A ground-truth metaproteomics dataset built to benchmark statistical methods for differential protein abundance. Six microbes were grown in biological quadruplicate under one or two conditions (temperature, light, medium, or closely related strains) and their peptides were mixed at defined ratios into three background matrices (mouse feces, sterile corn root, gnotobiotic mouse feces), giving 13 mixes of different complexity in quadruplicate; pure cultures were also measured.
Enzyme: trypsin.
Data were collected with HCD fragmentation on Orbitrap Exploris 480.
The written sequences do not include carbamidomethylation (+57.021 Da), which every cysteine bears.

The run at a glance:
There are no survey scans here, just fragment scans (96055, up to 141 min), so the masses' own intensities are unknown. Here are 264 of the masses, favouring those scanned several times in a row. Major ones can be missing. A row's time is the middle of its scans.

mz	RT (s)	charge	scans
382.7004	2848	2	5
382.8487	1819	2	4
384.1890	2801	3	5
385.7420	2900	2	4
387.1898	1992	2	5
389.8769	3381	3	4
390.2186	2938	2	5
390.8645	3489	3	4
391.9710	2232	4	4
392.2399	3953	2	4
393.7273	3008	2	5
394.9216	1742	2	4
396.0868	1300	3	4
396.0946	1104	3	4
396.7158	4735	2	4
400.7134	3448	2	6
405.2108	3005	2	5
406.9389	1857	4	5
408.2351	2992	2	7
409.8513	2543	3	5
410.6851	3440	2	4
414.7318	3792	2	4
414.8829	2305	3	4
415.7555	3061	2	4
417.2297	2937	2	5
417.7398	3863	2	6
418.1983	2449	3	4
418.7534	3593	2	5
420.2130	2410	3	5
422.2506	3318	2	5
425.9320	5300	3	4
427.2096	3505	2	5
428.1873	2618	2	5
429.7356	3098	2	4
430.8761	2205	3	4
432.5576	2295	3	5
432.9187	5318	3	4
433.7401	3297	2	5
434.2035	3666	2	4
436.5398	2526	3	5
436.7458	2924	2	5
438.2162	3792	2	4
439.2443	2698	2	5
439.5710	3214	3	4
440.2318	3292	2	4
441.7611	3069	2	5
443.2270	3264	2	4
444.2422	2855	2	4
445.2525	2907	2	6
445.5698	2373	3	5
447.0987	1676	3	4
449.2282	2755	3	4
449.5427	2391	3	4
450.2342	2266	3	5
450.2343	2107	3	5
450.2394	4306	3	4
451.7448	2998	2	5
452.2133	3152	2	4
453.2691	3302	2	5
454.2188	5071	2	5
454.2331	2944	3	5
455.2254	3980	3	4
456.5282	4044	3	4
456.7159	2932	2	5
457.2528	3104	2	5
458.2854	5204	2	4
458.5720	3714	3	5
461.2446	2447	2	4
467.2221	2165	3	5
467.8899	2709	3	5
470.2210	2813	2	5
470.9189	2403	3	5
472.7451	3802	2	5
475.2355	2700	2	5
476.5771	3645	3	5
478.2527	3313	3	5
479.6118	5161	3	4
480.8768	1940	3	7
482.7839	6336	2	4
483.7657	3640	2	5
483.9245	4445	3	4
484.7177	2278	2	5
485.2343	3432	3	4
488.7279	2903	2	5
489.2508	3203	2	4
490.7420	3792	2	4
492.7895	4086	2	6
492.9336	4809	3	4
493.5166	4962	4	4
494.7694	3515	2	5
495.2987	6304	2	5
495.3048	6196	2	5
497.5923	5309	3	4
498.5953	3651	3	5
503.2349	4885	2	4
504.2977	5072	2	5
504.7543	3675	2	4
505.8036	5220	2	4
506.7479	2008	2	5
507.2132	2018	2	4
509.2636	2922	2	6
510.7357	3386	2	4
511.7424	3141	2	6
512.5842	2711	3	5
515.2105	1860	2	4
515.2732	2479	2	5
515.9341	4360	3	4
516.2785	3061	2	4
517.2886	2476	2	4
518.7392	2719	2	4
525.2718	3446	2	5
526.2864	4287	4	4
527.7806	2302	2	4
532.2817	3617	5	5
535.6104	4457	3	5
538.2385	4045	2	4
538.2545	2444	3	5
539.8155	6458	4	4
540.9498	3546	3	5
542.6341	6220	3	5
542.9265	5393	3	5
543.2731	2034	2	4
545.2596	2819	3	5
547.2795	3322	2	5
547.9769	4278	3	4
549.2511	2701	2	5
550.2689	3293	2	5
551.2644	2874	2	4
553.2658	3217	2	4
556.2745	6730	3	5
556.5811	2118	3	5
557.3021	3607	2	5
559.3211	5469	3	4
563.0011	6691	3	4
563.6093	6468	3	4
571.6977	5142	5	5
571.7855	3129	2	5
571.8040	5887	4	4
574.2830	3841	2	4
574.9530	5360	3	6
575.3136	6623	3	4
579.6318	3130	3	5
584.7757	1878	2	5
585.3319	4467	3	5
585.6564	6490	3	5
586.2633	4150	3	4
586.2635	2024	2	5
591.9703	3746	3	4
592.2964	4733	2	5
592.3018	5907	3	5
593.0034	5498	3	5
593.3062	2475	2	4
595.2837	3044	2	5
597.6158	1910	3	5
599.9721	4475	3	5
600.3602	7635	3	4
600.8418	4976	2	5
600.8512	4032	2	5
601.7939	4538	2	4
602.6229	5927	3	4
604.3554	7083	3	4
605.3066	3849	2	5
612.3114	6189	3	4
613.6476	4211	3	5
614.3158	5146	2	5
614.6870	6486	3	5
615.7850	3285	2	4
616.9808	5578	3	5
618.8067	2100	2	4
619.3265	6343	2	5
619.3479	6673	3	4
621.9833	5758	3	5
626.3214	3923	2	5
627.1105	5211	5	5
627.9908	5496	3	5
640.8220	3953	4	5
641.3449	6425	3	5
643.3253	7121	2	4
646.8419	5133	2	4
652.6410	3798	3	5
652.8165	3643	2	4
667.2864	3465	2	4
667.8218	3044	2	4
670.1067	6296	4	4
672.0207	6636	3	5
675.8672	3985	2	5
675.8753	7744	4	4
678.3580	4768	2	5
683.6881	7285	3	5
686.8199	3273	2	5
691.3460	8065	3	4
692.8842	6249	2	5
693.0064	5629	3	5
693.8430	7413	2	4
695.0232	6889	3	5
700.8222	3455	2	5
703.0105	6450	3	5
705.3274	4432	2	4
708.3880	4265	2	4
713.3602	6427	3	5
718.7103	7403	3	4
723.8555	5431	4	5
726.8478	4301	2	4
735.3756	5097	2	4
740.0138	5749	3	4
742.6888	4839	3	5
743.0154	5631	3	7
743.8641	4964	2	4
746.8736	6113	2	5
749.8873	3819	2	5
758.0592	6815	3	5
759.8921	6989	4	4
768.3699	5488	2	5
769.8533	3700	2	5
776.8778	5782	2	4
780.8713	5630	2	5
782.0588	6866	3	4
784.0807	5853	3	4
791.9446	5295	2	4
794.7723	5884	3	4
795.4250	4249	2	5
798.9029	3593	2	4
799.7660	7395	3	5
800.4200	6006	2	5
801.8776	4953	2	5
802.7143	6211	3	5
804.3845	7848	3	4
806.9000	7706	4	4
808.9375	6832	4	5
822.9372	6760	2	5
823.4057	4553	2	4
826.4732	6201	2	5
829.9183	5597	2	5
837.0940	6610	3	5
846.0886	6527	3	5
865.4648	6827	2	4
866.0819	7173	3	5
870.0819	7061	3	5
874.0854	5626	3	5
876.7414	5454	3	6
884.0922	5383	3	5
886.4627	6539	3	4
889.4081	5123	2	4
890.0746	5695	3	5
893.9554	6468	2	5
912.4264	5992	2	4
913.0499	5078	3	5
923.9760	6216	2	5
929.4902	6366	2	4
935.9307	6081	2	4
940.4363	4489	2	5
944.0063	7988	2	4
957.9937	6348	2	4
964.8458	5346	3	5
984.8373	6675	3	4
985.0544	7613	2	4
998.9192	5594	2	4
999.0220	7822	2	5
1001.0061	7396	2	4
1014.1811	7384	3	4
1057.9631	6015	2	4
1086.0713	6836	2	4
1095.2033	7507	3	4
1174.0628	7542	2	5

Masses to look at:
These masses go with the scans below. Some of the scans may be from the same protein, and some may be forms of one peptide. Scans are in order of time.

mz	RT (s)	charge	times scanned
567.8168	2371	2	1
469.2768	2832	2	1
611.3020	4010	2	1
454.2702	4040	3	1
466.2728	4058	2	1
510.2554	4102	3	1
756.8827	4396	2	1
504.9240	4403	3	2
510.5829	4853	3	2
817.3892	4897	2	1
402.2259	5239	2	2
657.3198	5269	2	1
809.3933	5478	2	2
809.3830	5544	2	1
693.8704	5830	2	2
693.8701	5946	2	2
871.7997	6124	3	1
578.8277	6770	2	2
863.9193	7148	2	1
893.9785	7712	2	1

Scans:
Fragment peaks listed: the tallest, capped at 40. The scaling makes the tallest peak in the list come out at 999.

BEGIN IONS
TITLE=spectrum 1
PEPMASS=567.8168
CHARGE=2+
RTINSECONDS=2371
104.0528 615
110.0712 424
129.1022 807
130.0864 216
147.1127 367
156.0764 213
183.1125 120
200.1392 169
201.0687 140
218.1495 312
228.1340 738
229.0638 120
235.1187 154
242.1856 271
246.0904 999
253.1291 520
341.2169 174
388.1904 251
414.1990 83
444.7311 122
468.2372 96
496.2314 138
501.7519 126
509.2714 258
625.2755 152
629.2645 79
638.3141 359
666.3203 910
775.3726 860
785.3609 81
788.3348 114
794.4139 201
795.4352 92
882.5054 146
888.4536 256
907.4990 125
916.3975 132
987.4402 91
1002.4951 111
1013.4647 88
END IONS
Putative peptide: GAVLKPSAASPH (good)
Source protein: L-arabinonate dehydratase (araD, B5ZZ34, Rhizobium leguminosarum)
Interpreted peaks: 110.0712 imm. H | 156.0764 y1 | 200.1392 a3 | 228.1340 b3 | 235.1187 y2-H2O | 253.1291 y2 | 341.2169 b4 | 414.1990 int PSAAS | 666.3203 y7 | 794.4139 y8 | 882.5054 b10 | 907.4990 y9

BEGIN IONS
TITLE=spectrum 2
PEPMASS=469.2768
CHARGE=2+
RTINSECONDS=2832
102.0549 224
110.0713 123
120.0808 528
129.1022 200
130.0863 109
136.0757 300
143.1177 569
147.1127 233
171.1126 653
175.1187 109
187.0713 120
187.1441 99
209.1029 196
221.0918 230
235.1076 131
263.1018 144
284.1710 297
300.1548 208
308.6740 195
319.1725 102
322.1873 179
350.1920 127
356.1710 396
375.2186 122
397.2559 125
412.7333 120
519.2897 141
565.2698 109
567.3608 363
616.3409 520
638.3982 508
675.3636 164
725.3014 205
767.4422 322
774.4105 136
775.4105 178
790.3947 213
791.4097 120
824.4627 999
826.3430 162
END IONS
Putative peptide: LGEAGLLHK (firm)
Source protein: L-arabinonate dehydratase (araD, B5ZZ34, Rhizobium leguminosarum)
Interpreted peaks: 102.0549 imm. E | 110.0713 imm. H | 129.1022 y1-H2O | 130.0863 y1-NH3 | 143.1177 a2 | 147.1127 y1 | 171.1126 b2 | 187.0713 int GE | 284.1710 y2 | 300.1548 b3 | 375.2186 y7-H2O++ | 397.2559 y3 | 412.7333 y8++ | 567.3608 y5 | 638.3982 y6 | 767.4422 y7 | 824.4627 y8
Apparently also in the isolation window: YGTPSIGSR, 2+, precursor 469.24. Ions: 175.1187 y1 | 221.0918 b2 | 319.1725 y3 | 519.2897 y5 | 616.3409 y6 | 774.4105 y8

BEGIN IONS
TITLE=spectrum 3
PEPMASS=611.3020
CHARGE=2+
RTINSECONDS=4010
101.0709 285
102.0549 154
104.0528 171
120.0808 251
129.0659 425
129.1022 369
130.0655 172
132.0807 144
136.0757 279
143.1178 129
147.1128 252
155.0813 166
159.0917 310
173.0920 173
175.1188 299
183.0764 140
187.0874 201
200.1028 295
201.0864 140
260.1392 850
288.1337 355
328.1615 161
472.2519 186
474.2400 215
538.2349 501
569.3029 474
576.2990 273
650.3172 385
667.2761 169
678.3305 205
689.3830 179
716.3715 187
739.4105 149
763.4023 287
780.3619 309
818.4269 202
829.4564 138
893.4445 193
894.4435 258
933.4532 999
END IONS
Putative peptide: unknown
A peptide near this m/z would explain some peaks: AGAQLLEPM(+15.99)M(+15.99)K, 2+, precursor 610.81. Ions: 129.0659 b2 | 147.1128 y1 | 200.1028 b3 | 328.1615 b4 | 538.2349 y4 | 667.2761 y5 | 780.3619 y6 | 893.4445 y7

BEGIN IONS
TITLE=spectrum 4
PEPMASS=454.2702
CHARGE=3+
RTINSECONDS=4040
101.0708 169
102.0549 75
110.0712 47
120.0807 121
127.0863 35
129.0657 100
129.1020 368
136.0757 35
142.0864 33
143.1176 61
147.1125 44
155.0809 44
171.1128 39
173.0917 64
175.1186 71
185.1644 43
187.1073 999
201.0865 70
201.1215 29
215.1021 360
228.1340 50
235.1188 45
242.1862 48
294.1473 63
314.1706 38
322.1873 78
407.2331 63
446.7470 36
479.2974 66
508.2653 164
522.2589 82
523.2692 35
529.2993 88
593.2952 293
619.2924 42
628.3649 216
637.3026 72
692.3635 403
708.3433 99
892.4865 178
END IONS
Against scan 1, this peptide measures about 226.17 Da heavier. Recurring here: scan 1's b3. Shifted by that mass: scan 1's y2 to 479.2974 (y4 here), y7 to 892.4865 (y9 here).
Putative peptide: GAVLKPSAASPHLL (fair)
Source protein: L-arabinonate dehydratase (araD, B5ZZ34, Rhizobium leguminosarum), if the peptide is right
Interpreted peaks: 101.0708 a2 | 110.0712 imm. H | 129.0657 b2 | 228.1340 b3 | 446.7470 y9++ | 479.2974 y4 | 892.4865 y9

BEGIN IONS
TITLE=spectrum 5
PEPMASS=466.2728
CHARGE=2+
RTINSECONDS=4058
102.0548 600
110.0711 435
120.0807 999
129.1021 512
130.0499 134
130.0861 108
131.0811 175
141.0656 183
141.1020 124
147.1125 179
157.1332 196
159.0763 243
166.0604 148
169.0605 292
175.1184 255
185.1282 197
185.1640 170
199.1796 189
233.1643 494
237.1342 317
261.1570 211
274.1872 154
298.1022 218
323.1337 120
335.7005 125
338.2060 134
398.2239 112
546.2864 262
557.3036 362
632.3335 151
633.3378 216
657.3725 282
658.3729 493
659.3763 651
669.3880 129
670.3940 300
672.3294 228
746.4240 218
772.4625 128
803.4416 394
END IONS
Putative peptide: KGILDMVR (good)
Source protein: L-arabinonate dehydratase (araD, B5ZZ34, Rhizobium leguminosarum)
Interpreted peaks: 175.1184 y1 | 274.1872 y2 | 633.3378 y5 | 746.4240 y6 | 803.4416 y7

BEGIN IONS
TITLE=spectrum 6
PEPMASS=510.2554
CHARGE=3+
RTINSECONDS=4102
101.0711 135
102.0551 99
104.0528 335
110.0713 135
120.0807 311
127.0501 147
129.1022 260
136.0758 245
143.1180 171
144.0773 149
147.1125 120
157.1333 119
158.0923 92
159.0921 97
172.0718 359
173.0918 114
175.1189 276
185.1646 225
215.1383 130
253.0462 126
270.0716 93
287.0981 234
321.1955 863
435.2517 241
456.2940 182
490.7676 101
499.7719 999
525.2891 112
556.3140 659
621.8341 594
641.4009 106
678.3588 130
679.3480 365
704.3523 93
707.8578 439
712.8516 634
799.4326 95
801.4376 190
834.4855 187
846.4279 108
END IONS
Putative peptide: NGDMIELDVPNRR (firm)
Source protein: L-arabinonate dehydratase (araD, B5ZZ34, Rhizobium leguminosarum)
Interpreted peaks: 102.0551 imm. E | 104.0528 imm. M | 144.0773 a2 | 158.0923 y1-NH3 | 172.0718 b2 | 175.1189 y1 | 270.0716 b3-NH3 | 287.0981 b3 | 321.1955 y5++ | 435.2517 y7++ | 490.7676 y8-H2O++ | 499.7719 y8++ | 525.2891 y4-NH3 | 556.3140 y9++ | 621.8341 y10++ | 679.3480 y11++ | 707.8578 y12++

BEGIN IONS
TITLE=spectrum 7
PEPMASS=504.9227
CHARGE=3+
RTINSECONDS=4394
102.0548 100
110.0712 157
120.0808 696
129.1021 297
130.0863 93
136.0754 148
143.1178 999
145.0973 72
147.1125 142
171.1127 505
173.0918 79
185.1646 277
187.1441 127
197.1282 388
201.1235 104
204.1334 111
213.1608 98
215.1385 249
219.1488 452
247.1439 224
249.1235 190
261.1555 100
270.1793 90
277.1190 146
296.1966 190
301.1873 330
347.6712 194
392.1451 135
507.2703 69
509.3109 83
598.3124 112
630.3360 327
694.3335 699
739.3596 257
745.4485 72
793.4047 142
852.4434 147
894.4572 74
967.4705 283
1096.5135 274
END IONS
Putative peptide: AVVFEDIDDYKAK (firm)
Source protein: L-arabinonate dehydratase (araD, B5ZZ34, Rhizobium leguminosarum)
Interpreted peaks: 102.0548 imm. E | 120.0808 imm. F | 129.1021 y1-H2O | 130.0863 y1-NH3 | 136.0754 imm. Y | 143.1178 a2 | 147.1125 y1 | 171.1127 b2 | 201.1235 y2-NH3 | 219.1488 int VF-CO | 247.1439 int VF | 249.1235 int FE-CO | 270.1793 b3 | 277.1190 int FE | 392.1451 int FED | 509.3109 y4 | 739.3596 y6 | 852.4434 y7 | 967.4705 y8 | 1096.5135 y9

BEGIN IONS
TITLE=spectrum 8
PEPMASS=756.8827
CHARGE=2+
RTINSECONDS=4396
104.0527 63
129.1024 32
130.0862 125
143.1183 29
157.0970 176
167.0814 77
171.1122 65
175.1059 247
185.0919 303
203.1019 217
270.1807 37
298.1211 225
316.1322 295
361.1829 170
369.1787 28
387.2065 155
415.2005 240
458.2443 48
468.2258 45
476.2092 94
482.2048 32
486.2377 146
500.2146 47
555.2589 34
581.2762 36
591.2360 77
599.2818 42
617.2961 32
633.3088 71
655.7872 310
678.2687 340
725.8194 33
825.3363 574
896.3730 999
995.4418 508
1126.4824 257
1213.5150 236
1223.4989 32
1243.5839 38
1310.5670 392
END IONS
Putative peptide: AVVFEDIDDYKAK (tentative)
Source protein: L-arabinonate dehydratase (araD, B5ZZ34, Rhizobium leguminosarum), if the peptide is right
Interpreted peaks: 129.1024 y1-H2O | 130.0862 y1-NH3 | 143.1183 a2 | 171.1122 b2 | 270.1807 b3 | 361.1829 y6-H2O++ | 1243.5839 y10
Apparently also in the isolation window: TTPSMVAFSDDGER, 2+, precursor 756.83. Ions: 203.1019 b2 | 476.2092 y4 | 591.2360 y5 | 617.2961 b6 | 678.2687 y6 | 825.3363 y7 | 896.3730 y8 | 995.4418 y9 | 1126.4824 y10 | 1213.5150 y11 | 1310.5670 y12

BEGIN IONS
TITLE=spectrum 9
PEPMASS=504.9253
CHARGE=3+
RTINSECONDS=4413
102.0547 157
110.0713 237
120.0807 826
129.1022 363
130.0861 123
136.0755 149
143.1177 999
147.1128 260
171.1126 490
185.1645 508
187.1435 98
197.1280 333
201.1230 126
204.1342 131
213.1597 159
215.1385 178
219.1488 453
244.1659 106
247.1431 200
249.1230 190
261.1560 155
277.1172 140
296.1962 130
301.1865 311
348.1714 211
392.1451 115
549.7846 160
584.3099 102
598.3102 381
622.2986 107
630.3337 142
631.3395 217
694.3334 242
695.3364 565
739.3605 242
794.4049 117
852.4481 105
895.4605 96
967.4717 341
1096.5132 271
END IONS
Same precursor as scan 7 and at about the same time. The peaks in common include that scan's b2, y1, y6, y7, y8 and y9.
Putative peptide: AVVFEDIDDYKAK (firm)
Source protein: L-arabinonate dehydratase (araD, B5ZZ34, Rhizobium leguminosarum)
Interpreted peaks: 102.0547 imm. E | 120.0807 imm. F | 129.1022 y1-H2O | 130.0861 y1-NH3 | 136.0755 imm. Y | 143.1177 a2 | 147.1128 y1 | 171.1126 b2 | 201.1230 y2-NH3 | 392.1451 int FED | 622.2986 y10++ | 739.3605 y6 | 852.4481 y7 | 967.4717 y8 | 1096.5132 y9

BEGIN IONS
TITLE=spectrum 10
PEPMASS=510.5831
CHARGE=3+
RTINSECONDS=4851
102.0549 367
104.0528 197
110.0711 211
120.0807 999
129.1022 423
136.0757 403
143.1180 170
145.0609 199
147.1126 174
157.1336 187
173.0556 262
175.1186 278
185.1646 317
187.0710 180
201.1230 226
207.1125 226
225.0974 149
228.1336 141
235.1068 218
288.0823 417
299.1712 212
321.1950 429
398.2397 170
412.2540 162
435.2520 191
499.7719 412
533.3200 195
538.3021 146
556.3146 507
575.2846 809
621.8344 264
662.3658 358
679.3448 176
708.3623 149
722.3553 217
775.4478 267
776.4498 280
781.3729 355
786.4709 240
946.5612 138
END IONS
Relative to scan 6, the neutral mass is about 0.98 Da heavier. The peaks in common include scan 6's y1, y5++, y7++, y8++, y9++, y10++ and y11++. Shifted by that mass: scan 6's b2 to 173.0556, b3 to 288.0823.
Putative peptide: N(+0.98)GDMIELDVPNRR (good)
Source protein: L-arabinonate dehydratase (araD, B5ZZ34, Rhizobium leguminosarum)
Interpreted peaks: 102.0549 imm. E | 104.0528 imm. M | 145.0609 a2 | 173.0556 b2 | 175.1186 y1 | 288.0823 b3 | 321.1950 y5++ | 435.2520 y7++ | 499.7719 y8++ | 556.3146 y9++ | 621.8344 y10++ | 679.3448 y11++

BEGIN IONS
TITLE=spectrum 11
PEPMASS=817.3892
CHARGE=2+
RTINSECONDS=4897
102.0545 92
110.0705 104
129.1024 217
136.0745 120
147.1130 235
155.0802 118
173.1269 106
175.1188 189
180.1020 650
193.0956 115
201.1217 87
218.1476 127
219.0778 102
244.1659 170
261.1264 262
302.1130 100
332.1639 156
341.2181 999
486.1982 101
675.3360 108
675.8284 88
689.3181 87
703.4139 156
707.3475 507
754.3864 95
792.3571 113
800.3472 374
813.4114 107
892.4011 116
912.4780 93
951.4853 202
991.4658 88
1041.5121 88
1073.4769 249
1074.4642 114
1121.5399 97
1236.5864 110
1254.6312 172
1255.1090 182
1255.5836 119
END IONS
Putative peptide: GYPGM(+15.99)AEVGNMGLPPK (tentative) or GYPGMAEVGNM(+15.99)GLPPK (tentative)
Same sequence; the site is what is uncertain.
Source protein: L-arabinonate dehydratase (araD, B5ZZ34, Rhizobium leguminosarum)
Interpreted peaks (top candidate): 102.0545 imm. E | 129.1024 y1-H2O | 136.0745 imm. Y | 147.1130 y1 | 193.0956 a2 | 244.1659 y2 | 341.2181 y3 | 707.3475 y14++

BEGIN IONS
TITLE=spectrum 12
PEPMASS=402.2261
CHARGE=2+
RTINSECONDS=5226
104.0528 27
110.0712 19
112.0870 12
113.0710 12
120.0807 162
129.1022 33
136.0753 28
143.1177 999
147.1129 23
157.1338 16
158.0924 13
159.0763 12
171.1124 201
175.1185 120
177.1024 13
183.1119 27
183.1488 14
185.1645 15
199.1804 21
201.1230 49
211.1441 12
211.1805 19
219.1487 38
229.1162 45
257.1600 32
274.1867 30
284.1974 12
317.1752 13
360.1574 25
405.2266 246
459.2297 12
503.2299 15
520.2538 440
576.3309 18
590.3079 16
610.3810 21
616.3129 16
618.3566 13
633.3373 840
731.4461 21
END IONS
Against scan 5, the neutral mass is about 128.09 Da lighter. Shared peaks include that scan's y1, y2 and y5.
Putative peptide: GILDMVR (fair)
Source protein: L-arabinonate dehydratase (araD, B5ZZ34, Rhizobium leguminosarum), if the peptide is right
Interpreted peaks: 104.0528 imm. M | 112.0870 imm. R-NH3 | 143.1177 a2 | 158.0924 y1-NH3 | 171.1124 b2 | 175.1185 y1 | 201.1230 int LD-CO | 229.1162 int LD | 257.1600 y2-NH3 | 274.1867 y2 | 284.1974 b3 | 317.1752 y5++ | 360.1574 int LDM | 405.2266 y3 | 459.2297 int LDMV | 503.2299 y4-NH3 | 520.2538 y4 | 616.3129 y5-NH3 | 633.3373 y5

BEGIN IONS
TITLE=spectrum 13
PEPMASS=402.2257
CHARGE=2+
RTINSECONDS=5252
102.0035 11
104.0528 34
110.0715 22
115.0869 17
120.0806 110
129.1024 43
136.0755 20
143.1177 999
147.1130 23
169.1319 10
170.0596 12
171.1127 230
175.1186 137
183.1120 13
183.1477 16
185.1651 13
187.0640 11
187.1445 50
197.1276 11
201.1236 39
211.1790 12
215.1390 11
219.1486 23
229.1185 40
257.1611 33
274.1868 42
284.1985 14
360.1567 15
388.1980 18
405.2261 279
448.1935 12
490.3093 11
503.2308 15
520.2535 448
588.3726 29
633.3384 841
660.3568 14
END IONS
Compared with scan 5, the neutral mass is about 128.09 Da lighter. The peaks in common include scan 5's y1, y2 and y5.
Putative peptide: GILDMVR (fair)
Source protein: L-arabinonate dehydratase (araD, B5ZZ34, Rhizobium leguminosarum), if the peptide is right
Interpreted peaks: 104.0528 imm. M | 143.1177 a2 | 171.1127 b2 | 175.1186 y1 | 201.1236 int LD-CO | 229.1185 int LD | 257.1611 y2-NH3 | 274.1868 y2 | 284.1985 b3 | 360.1567 int LDM | 388.1980 y3-NH3 | 405.2261 y3 | 503.2308 y4-NH3 | 520.2535 y4 | 633.3384 y5

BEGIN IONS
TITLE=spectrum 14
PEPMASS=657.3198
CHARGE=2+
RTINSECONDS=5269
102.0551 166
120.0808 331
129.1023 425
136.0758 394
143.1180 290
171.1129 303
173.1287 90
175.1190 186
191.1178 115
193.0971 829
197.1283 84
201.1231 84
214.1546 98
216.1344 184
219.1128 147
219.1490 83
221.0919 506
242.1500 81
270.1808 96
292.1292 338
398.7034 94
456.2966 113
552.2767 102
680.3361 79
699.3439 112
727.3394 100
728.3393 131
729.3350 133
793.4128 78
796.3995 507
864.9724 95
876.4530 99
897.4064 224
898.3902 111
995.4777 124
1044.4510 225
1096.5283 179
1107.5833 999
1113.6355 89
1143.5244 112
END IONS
Putative peptide: AVVFEDIDDYK (tentative)
Source protein: L-arabinonate dehydratase (araD, B5ZZ34, Rhizobium leguminosarum), if the peptide is right
Interpreted peaks: 102.0551 imm. E | 120.0808 imm. F | 129.1023 y1-H2O | 136.0758 imm. Y | 143.1180 a2 | 171.1129 b2 | 270.1808 b3 | 1044.4510 y8 | 1143.5244 y9
Apparently also in the isolation window: GYAATDASKPLTPFTFER, 3+, precursor 658.00. Ions: 175.1190 y1 | 221.0919 b2 | 292.1292 b3 | 552.2767 y4 | 699.3439 y5 | 796.3995 y6 | 1107.5833 y9

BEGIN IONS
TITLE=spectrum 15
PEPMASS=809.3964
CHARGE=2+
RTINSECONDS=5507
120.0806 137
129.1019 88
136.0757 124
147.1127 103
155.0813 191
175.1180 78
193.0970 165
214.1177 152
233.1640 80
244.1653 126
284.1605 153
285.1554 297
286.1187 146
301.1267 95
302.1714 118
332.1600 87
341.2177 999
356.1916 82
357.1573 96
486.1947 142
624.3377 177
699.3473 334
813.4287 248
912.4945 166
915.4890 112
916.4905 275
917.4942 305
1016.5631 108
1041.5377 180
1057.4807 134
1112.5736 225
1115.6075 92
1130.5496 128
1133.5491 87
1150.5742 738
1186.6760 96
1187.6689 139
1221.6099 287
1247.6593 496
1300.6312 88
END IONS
Putative peptide: GYPGMAEVGNMGLPPK (firm)
Source protein: L-arabinonate dehydratase (araD, B5ZZ34, Rhizobium leguminosarum)
Interpreted peaks: 129.1019 y1-H2O | 136.0757 imm. Y | 147.1127 y1 | 193.0970 a2 | 244.1653 y2 | 286.1187 int PGM | 341.2177 y3 | 357.1573 b4-H2O | 699.3473 y14++ | 813.4287 y8 | 912.4945 y9 | 1041.5377 y10 | 1112.5736 y11 | 1300.6312 y13

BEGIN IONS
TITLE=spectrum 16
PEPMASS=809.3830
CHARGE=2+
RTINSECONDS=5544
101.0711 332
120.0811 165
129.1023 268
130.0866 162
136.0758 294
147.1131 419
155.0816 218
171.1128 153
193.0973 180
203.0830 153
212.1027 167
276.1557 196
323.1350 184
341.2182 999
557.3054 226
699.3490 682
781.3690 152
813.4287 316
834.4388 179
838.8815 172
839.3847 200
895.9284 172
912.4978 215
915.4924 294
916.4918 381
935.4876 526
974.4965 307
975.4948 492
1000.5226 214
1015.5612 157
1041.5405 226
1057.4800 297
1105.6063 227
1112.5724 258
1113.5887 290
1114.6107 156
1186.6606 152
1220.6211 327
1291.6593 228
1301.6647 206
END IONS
Same precursor as scan 15. The peaks in common include scan 15's y1, y3, y8, y9, y10, y11 and y14++.
Putative peptide: GYPGMAEVGNMGLPPK (good)
Source protein: L-arabinonate dehydratase (araD, B5ZZ34, Rhizobium leguminosarum)
Interpreted peaks: 129.1023 y1-H2O | 130.0866 y1-NH3 | 136.0758 imm. Y | 147.1131 y1 | 193.0973 a2 | 203.0830 b2-H2O | 341.2182 y3 | 699.3490 y14++ | 813.4287 y8 | 912.4978 y9 | 1041.5405 y10 | 1112.5724 y11

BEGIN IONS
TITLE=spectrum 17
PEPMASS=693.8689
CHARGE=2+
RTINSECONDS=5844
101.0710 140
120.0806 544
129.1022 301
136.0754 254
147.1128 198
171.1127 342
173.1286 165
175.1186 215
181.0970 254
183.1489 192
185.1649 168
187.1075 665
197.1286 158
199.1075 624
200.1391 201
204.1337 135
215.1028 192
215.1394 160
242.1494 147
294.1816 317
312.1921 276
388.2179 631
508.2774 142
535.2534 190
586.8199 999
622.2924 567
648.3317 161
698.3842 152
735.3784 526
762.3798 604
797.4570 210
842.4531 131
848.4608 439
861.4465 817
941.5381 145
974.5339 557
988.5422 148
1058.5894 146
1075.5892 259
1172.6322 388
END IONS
Putative peptide: DVPTIVNLM(+15.99)PSGK (firm)
Source protein: L-arabinonate dehydratase (araD, B5ZZ34, Rhizobium leguminosarum)
Interpreted peaks: 129.1022 y1-H2O | 147.1128 y1 | 171.1127 int PT-CO | 181.0970 int PT-H2O | 187.1075 a2 | 197.1286 int VP | 199.1075 int PT | 204.1337 y2 | 215.1028 b2 | 215.1394 int TI | 294.1816 int PTI-H2O | 312.1921 int PTI | 388.2179 y4 | 508.2774 b5-H2O | 535.2534 y5 | 586.8199 y11++ | 648.3317 y6 | 698.3842 y7-CH4SO | 762.3798 y7 | 861.4465 y8 | 974.5339 y9 | 1075.5892 y10 | 1172.6322 y11

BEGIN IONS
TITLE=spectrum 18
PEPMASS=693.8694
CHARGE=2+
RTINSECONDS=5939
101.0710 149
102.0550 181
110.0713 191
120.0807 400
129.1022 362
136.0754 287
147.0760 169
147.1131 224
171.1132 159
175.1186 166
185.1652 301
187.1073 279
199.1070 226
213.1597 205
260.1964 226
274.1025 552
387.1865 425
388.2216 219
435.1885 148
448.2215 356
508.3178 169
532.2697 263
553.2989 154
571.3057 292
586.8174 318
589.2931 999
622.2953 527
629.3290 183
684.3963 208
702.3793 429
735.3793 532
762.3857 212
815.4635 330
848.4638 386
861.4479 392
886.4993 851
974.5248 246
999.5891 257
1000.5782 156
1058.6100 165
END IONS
Same precursor as scan 17, but 2 min later. The peaks in common include that scan's y1, y4, y7, y8, y9 and y11++.
Putative peptide: DVPTIVNLM(+15.99)PSGK (good)
Source protein: L-arabinonate dehydratase (araD, B5ZZ34, Rhizobium leguminosarum)
Interpreted peaks: 129.1022 y1-H2O | 147.1131 y1 | 187.1073 a2 | 388.2216 y4 | 586.8174 y11++ | 762.3857 y7 | 861.4479 y8 | 974.5248 y9
Apparently also in the isolation window: SGELIALLGPSGSGK, 2+, precursor 693.38. Ions: 274.1025 b3 | 387.1865 b4 | 532.2697 y6 | 571.3057 b6 | 589.2931 y7 | 684.3963 b7 | 702.3793 y8 | 815.4635 y9 | 886.4993 y10 | 999.5891 y11

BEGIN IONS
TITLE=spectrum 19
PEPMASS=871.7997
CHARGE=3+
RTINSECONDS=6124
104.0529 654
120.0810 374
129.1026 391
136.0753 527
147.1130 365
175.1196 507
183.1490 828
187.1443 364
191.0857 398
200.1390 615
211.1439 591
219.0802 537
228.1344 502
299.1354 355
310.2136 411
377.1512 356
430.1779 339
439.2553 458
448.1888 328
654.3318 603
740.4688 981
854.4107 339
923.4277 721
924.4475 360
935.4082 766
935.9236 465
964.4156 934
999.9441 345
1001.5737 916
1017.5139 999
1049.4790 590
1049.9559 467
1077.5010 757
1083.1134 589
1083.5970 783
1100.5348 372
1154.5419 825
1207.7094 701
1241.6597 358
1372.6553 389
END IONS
Putative peptide: MSGTAYGTVVLHTSPEAAVGGPLAVVK via the M+1 peak (good)
Source protein: L-arabinonate dehydratase (araD, B5ZZ34, Rhizobium leguminosarum)
Interpreted peaks: 104.0529 imm. M | 129.1026 y1-H2O | 136.0753 imm. Y | 147.1130 y1 | 191.0857 a2 | 219.0802 b2 | 228.1344 int AVG | 377.1512 b4 | 430.1779 b5-H2O | 448.1888 b5 | 740.4688 y8 | 1001.5737 y21++ | 1083.1134 y22++ | 1207.7094 y13

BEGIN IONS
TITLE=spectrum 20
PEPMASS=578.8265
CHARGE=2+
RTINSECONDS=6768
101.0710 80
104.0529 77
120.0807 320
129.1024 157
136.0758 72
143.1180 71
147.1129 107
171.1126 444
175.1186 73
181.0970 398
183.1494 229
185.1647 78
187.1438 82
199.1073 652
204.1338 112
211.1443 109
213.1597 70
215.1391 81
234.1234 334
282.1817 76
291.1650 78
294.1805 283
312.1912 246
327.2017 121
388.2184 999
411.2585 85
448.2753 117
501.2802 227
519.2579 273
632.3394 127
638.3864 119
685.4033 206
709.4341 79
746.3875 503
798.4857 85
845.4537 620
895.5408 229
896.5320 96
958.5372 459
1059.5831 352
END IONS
Relative to scan 17, this peptide measures about 230.08 Da lighter. Recurring here: scan 17's y1, y2 and y4.
Putative peptide: PTIVNLMPSGK (firm)
Source protein: L-arabinonate dehydratase (araD, B5ZZ34, Rhizobium leguminosarum)
Interpreted peaks: 104.0529 imm. M | 129.1024 y1-H2O | 147.1129 y1 | 171.1126 a2 | 181.0970 b2-H2O | 185.1647 int IV-CO | 187.1438 int TI-CO | 199.1073 b2 | 204.1338 y2 | 213.1597 int IV | 215.1391 int TI | 291.1650 y3 | 294.1805 b3-H2O | 312.1912 b3 | 327.2017 int IVN | 388.2184 y4 | 411.2585 b4 | 519.2579 y5 | 632.3394 y6 | 638.3864 b6 | 746.3875 y7 | 845.4537 y8 | 958.5372 y9 | 1059.5831 y10

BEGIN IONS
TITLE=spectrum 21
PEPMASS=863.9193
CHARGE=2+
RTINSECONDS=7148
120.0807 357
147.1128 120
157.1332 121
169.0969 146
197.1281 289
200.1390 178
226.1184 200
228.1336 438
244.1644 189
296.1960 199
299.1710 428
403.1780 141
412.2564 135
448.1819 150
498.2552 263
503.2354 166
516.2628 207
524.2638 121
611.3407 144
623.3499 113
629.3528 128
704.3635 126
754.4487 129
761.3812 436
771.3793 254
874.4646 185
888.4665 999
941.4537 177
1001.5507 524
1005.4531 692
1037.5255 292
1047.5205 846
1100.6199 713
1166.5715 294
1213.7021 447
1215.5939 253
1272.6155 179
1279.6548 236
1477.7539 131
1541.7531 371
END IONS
Putative peptide: DGFGALEYLGPYAEPK (firm)
Source protein: Hydroxypyruvate isomerase (RL3799, Q1MCP1, Rhizobium johnstonii)
Interpreted peaks: 120.0807 imm. F | 147.1128 y1 | 244.1644 y2 | 448.1819 b5 | 704.3635 y6 | 761.3812 y7 | 874.4646 y8 | 1037.5255 y9 | 1166.5715 y10 | 1279.6548 y11
Apparently also in the isolation window: NLAISVGVPVVPATGPLPEDM(+15.99)AEVAK, 3+, precursor 864.13. Ions: 228.1336 b2 | 299.1710 b3 | 412.2564 b4 | 754.4487 b8 | 1005.4531 y9 | 1215.5939 y11 | 1272.6155 y12 | 1541.7531 y15

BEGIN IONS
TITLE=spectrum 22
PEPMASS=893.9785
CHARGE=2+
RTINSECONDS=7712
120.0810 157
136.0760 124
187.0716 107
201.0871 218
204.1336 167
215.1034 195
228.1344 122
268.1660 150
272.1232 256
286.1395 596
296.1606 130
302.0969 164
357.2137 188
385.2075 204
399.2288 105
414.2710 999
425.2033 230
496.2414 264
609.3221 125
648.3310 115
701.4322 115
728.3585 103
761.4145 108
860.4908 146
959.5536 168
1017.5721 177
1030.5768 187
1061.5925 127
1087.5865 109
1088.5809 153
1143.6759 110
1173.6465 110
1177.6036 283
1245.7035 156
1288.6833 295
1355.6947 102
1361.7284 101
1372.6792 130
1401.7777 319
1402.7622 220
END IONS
Putative peptide: VDAVIDDVVVLSEWVK via the M+1 peak (good)
Source protein: Solute-binding component of ABC transporter (RL2753, Q1MFN2, Rhizobium johnstonii)
Interpreted peaks: 215.1034 b2 | 286.1395 b3 | 357.2137 a4 | 385.2075 b4 | 648.3310 y5 | 728.3585 b7 | 761.4145 y6 | 860.4908 y7 | 959.5536 y8 | 1173.6465 y10 | 1288.6833 y11 | 1401.7777 y12

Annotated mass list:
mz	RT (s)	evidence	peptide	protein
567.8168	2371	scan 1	GAVLKPSAASPH	araD
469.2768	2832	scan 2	LGEAGLLHK	araD
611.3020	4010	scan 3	not assigned	-
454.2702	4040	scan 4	GAVLKPSAASPHLL (uncertain)	araD, if the peptide is right
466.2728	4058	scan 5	KGILDMVR	araD
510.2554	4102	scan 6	NGDMIELDVPNRR	araD
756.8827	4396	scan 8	AVVFEDIDDYKAK (uncertain)	araD, if the peptide is right
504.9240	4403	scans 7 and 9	AVVFEDIDDYKAK	araD
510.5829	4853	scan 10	N(+0.98)GDMIELDVPNRR	araD
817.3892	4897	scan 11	GYPGM(+15.99)AEVGNMGLPPK (site uncertain)	araD
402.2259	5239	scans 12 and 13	GILDMVR (uncertain)	araD, if the peptide is right
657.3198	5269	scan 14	AVVFEDIDDYK (uncertain)	araD, if the peptide is right
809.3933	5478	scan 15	GYPGMAEVGNMGLPPK	araD
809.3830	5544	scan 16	GYPGMAEVGNMGLPPK	araD
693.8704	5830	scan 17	DVPTIVNLM(+15.99)PSGK	araD
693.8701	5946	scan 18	DVPTIVNLM(+15.99)PSGK	araD
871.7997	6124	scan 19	MSGTAYGTVVLHTSPEAAVGGPLAVVK via the M+1 peak	araD
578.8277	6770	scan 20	PTIVNLMPSGK	araD
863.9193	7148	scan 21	DGFGALEYLGPYAEPK	Hydroxypyruvate isomerase (Q1MCP1)
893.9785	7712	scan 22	VDAVIDDVVVLSEWVK via the M+1 peak	Solute-binding component of ABC transporter (Q1MFN2)

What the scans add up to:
- Scans 1, 2, 5, 6, 7, 9, 10, 11, 15, 16, 17, 18, 19 and 20: 9 peptides of L-arabinonate dehydratase (araD, B5ZZ34, Rhizobium leguminosarum). These scans cover residues 305-317, 336-344, 393-404, 412-424, 447-462, 466-473 and 479-518 of its 579 residues. Scans 4, 8, 12, 13 and 14 may belong here too.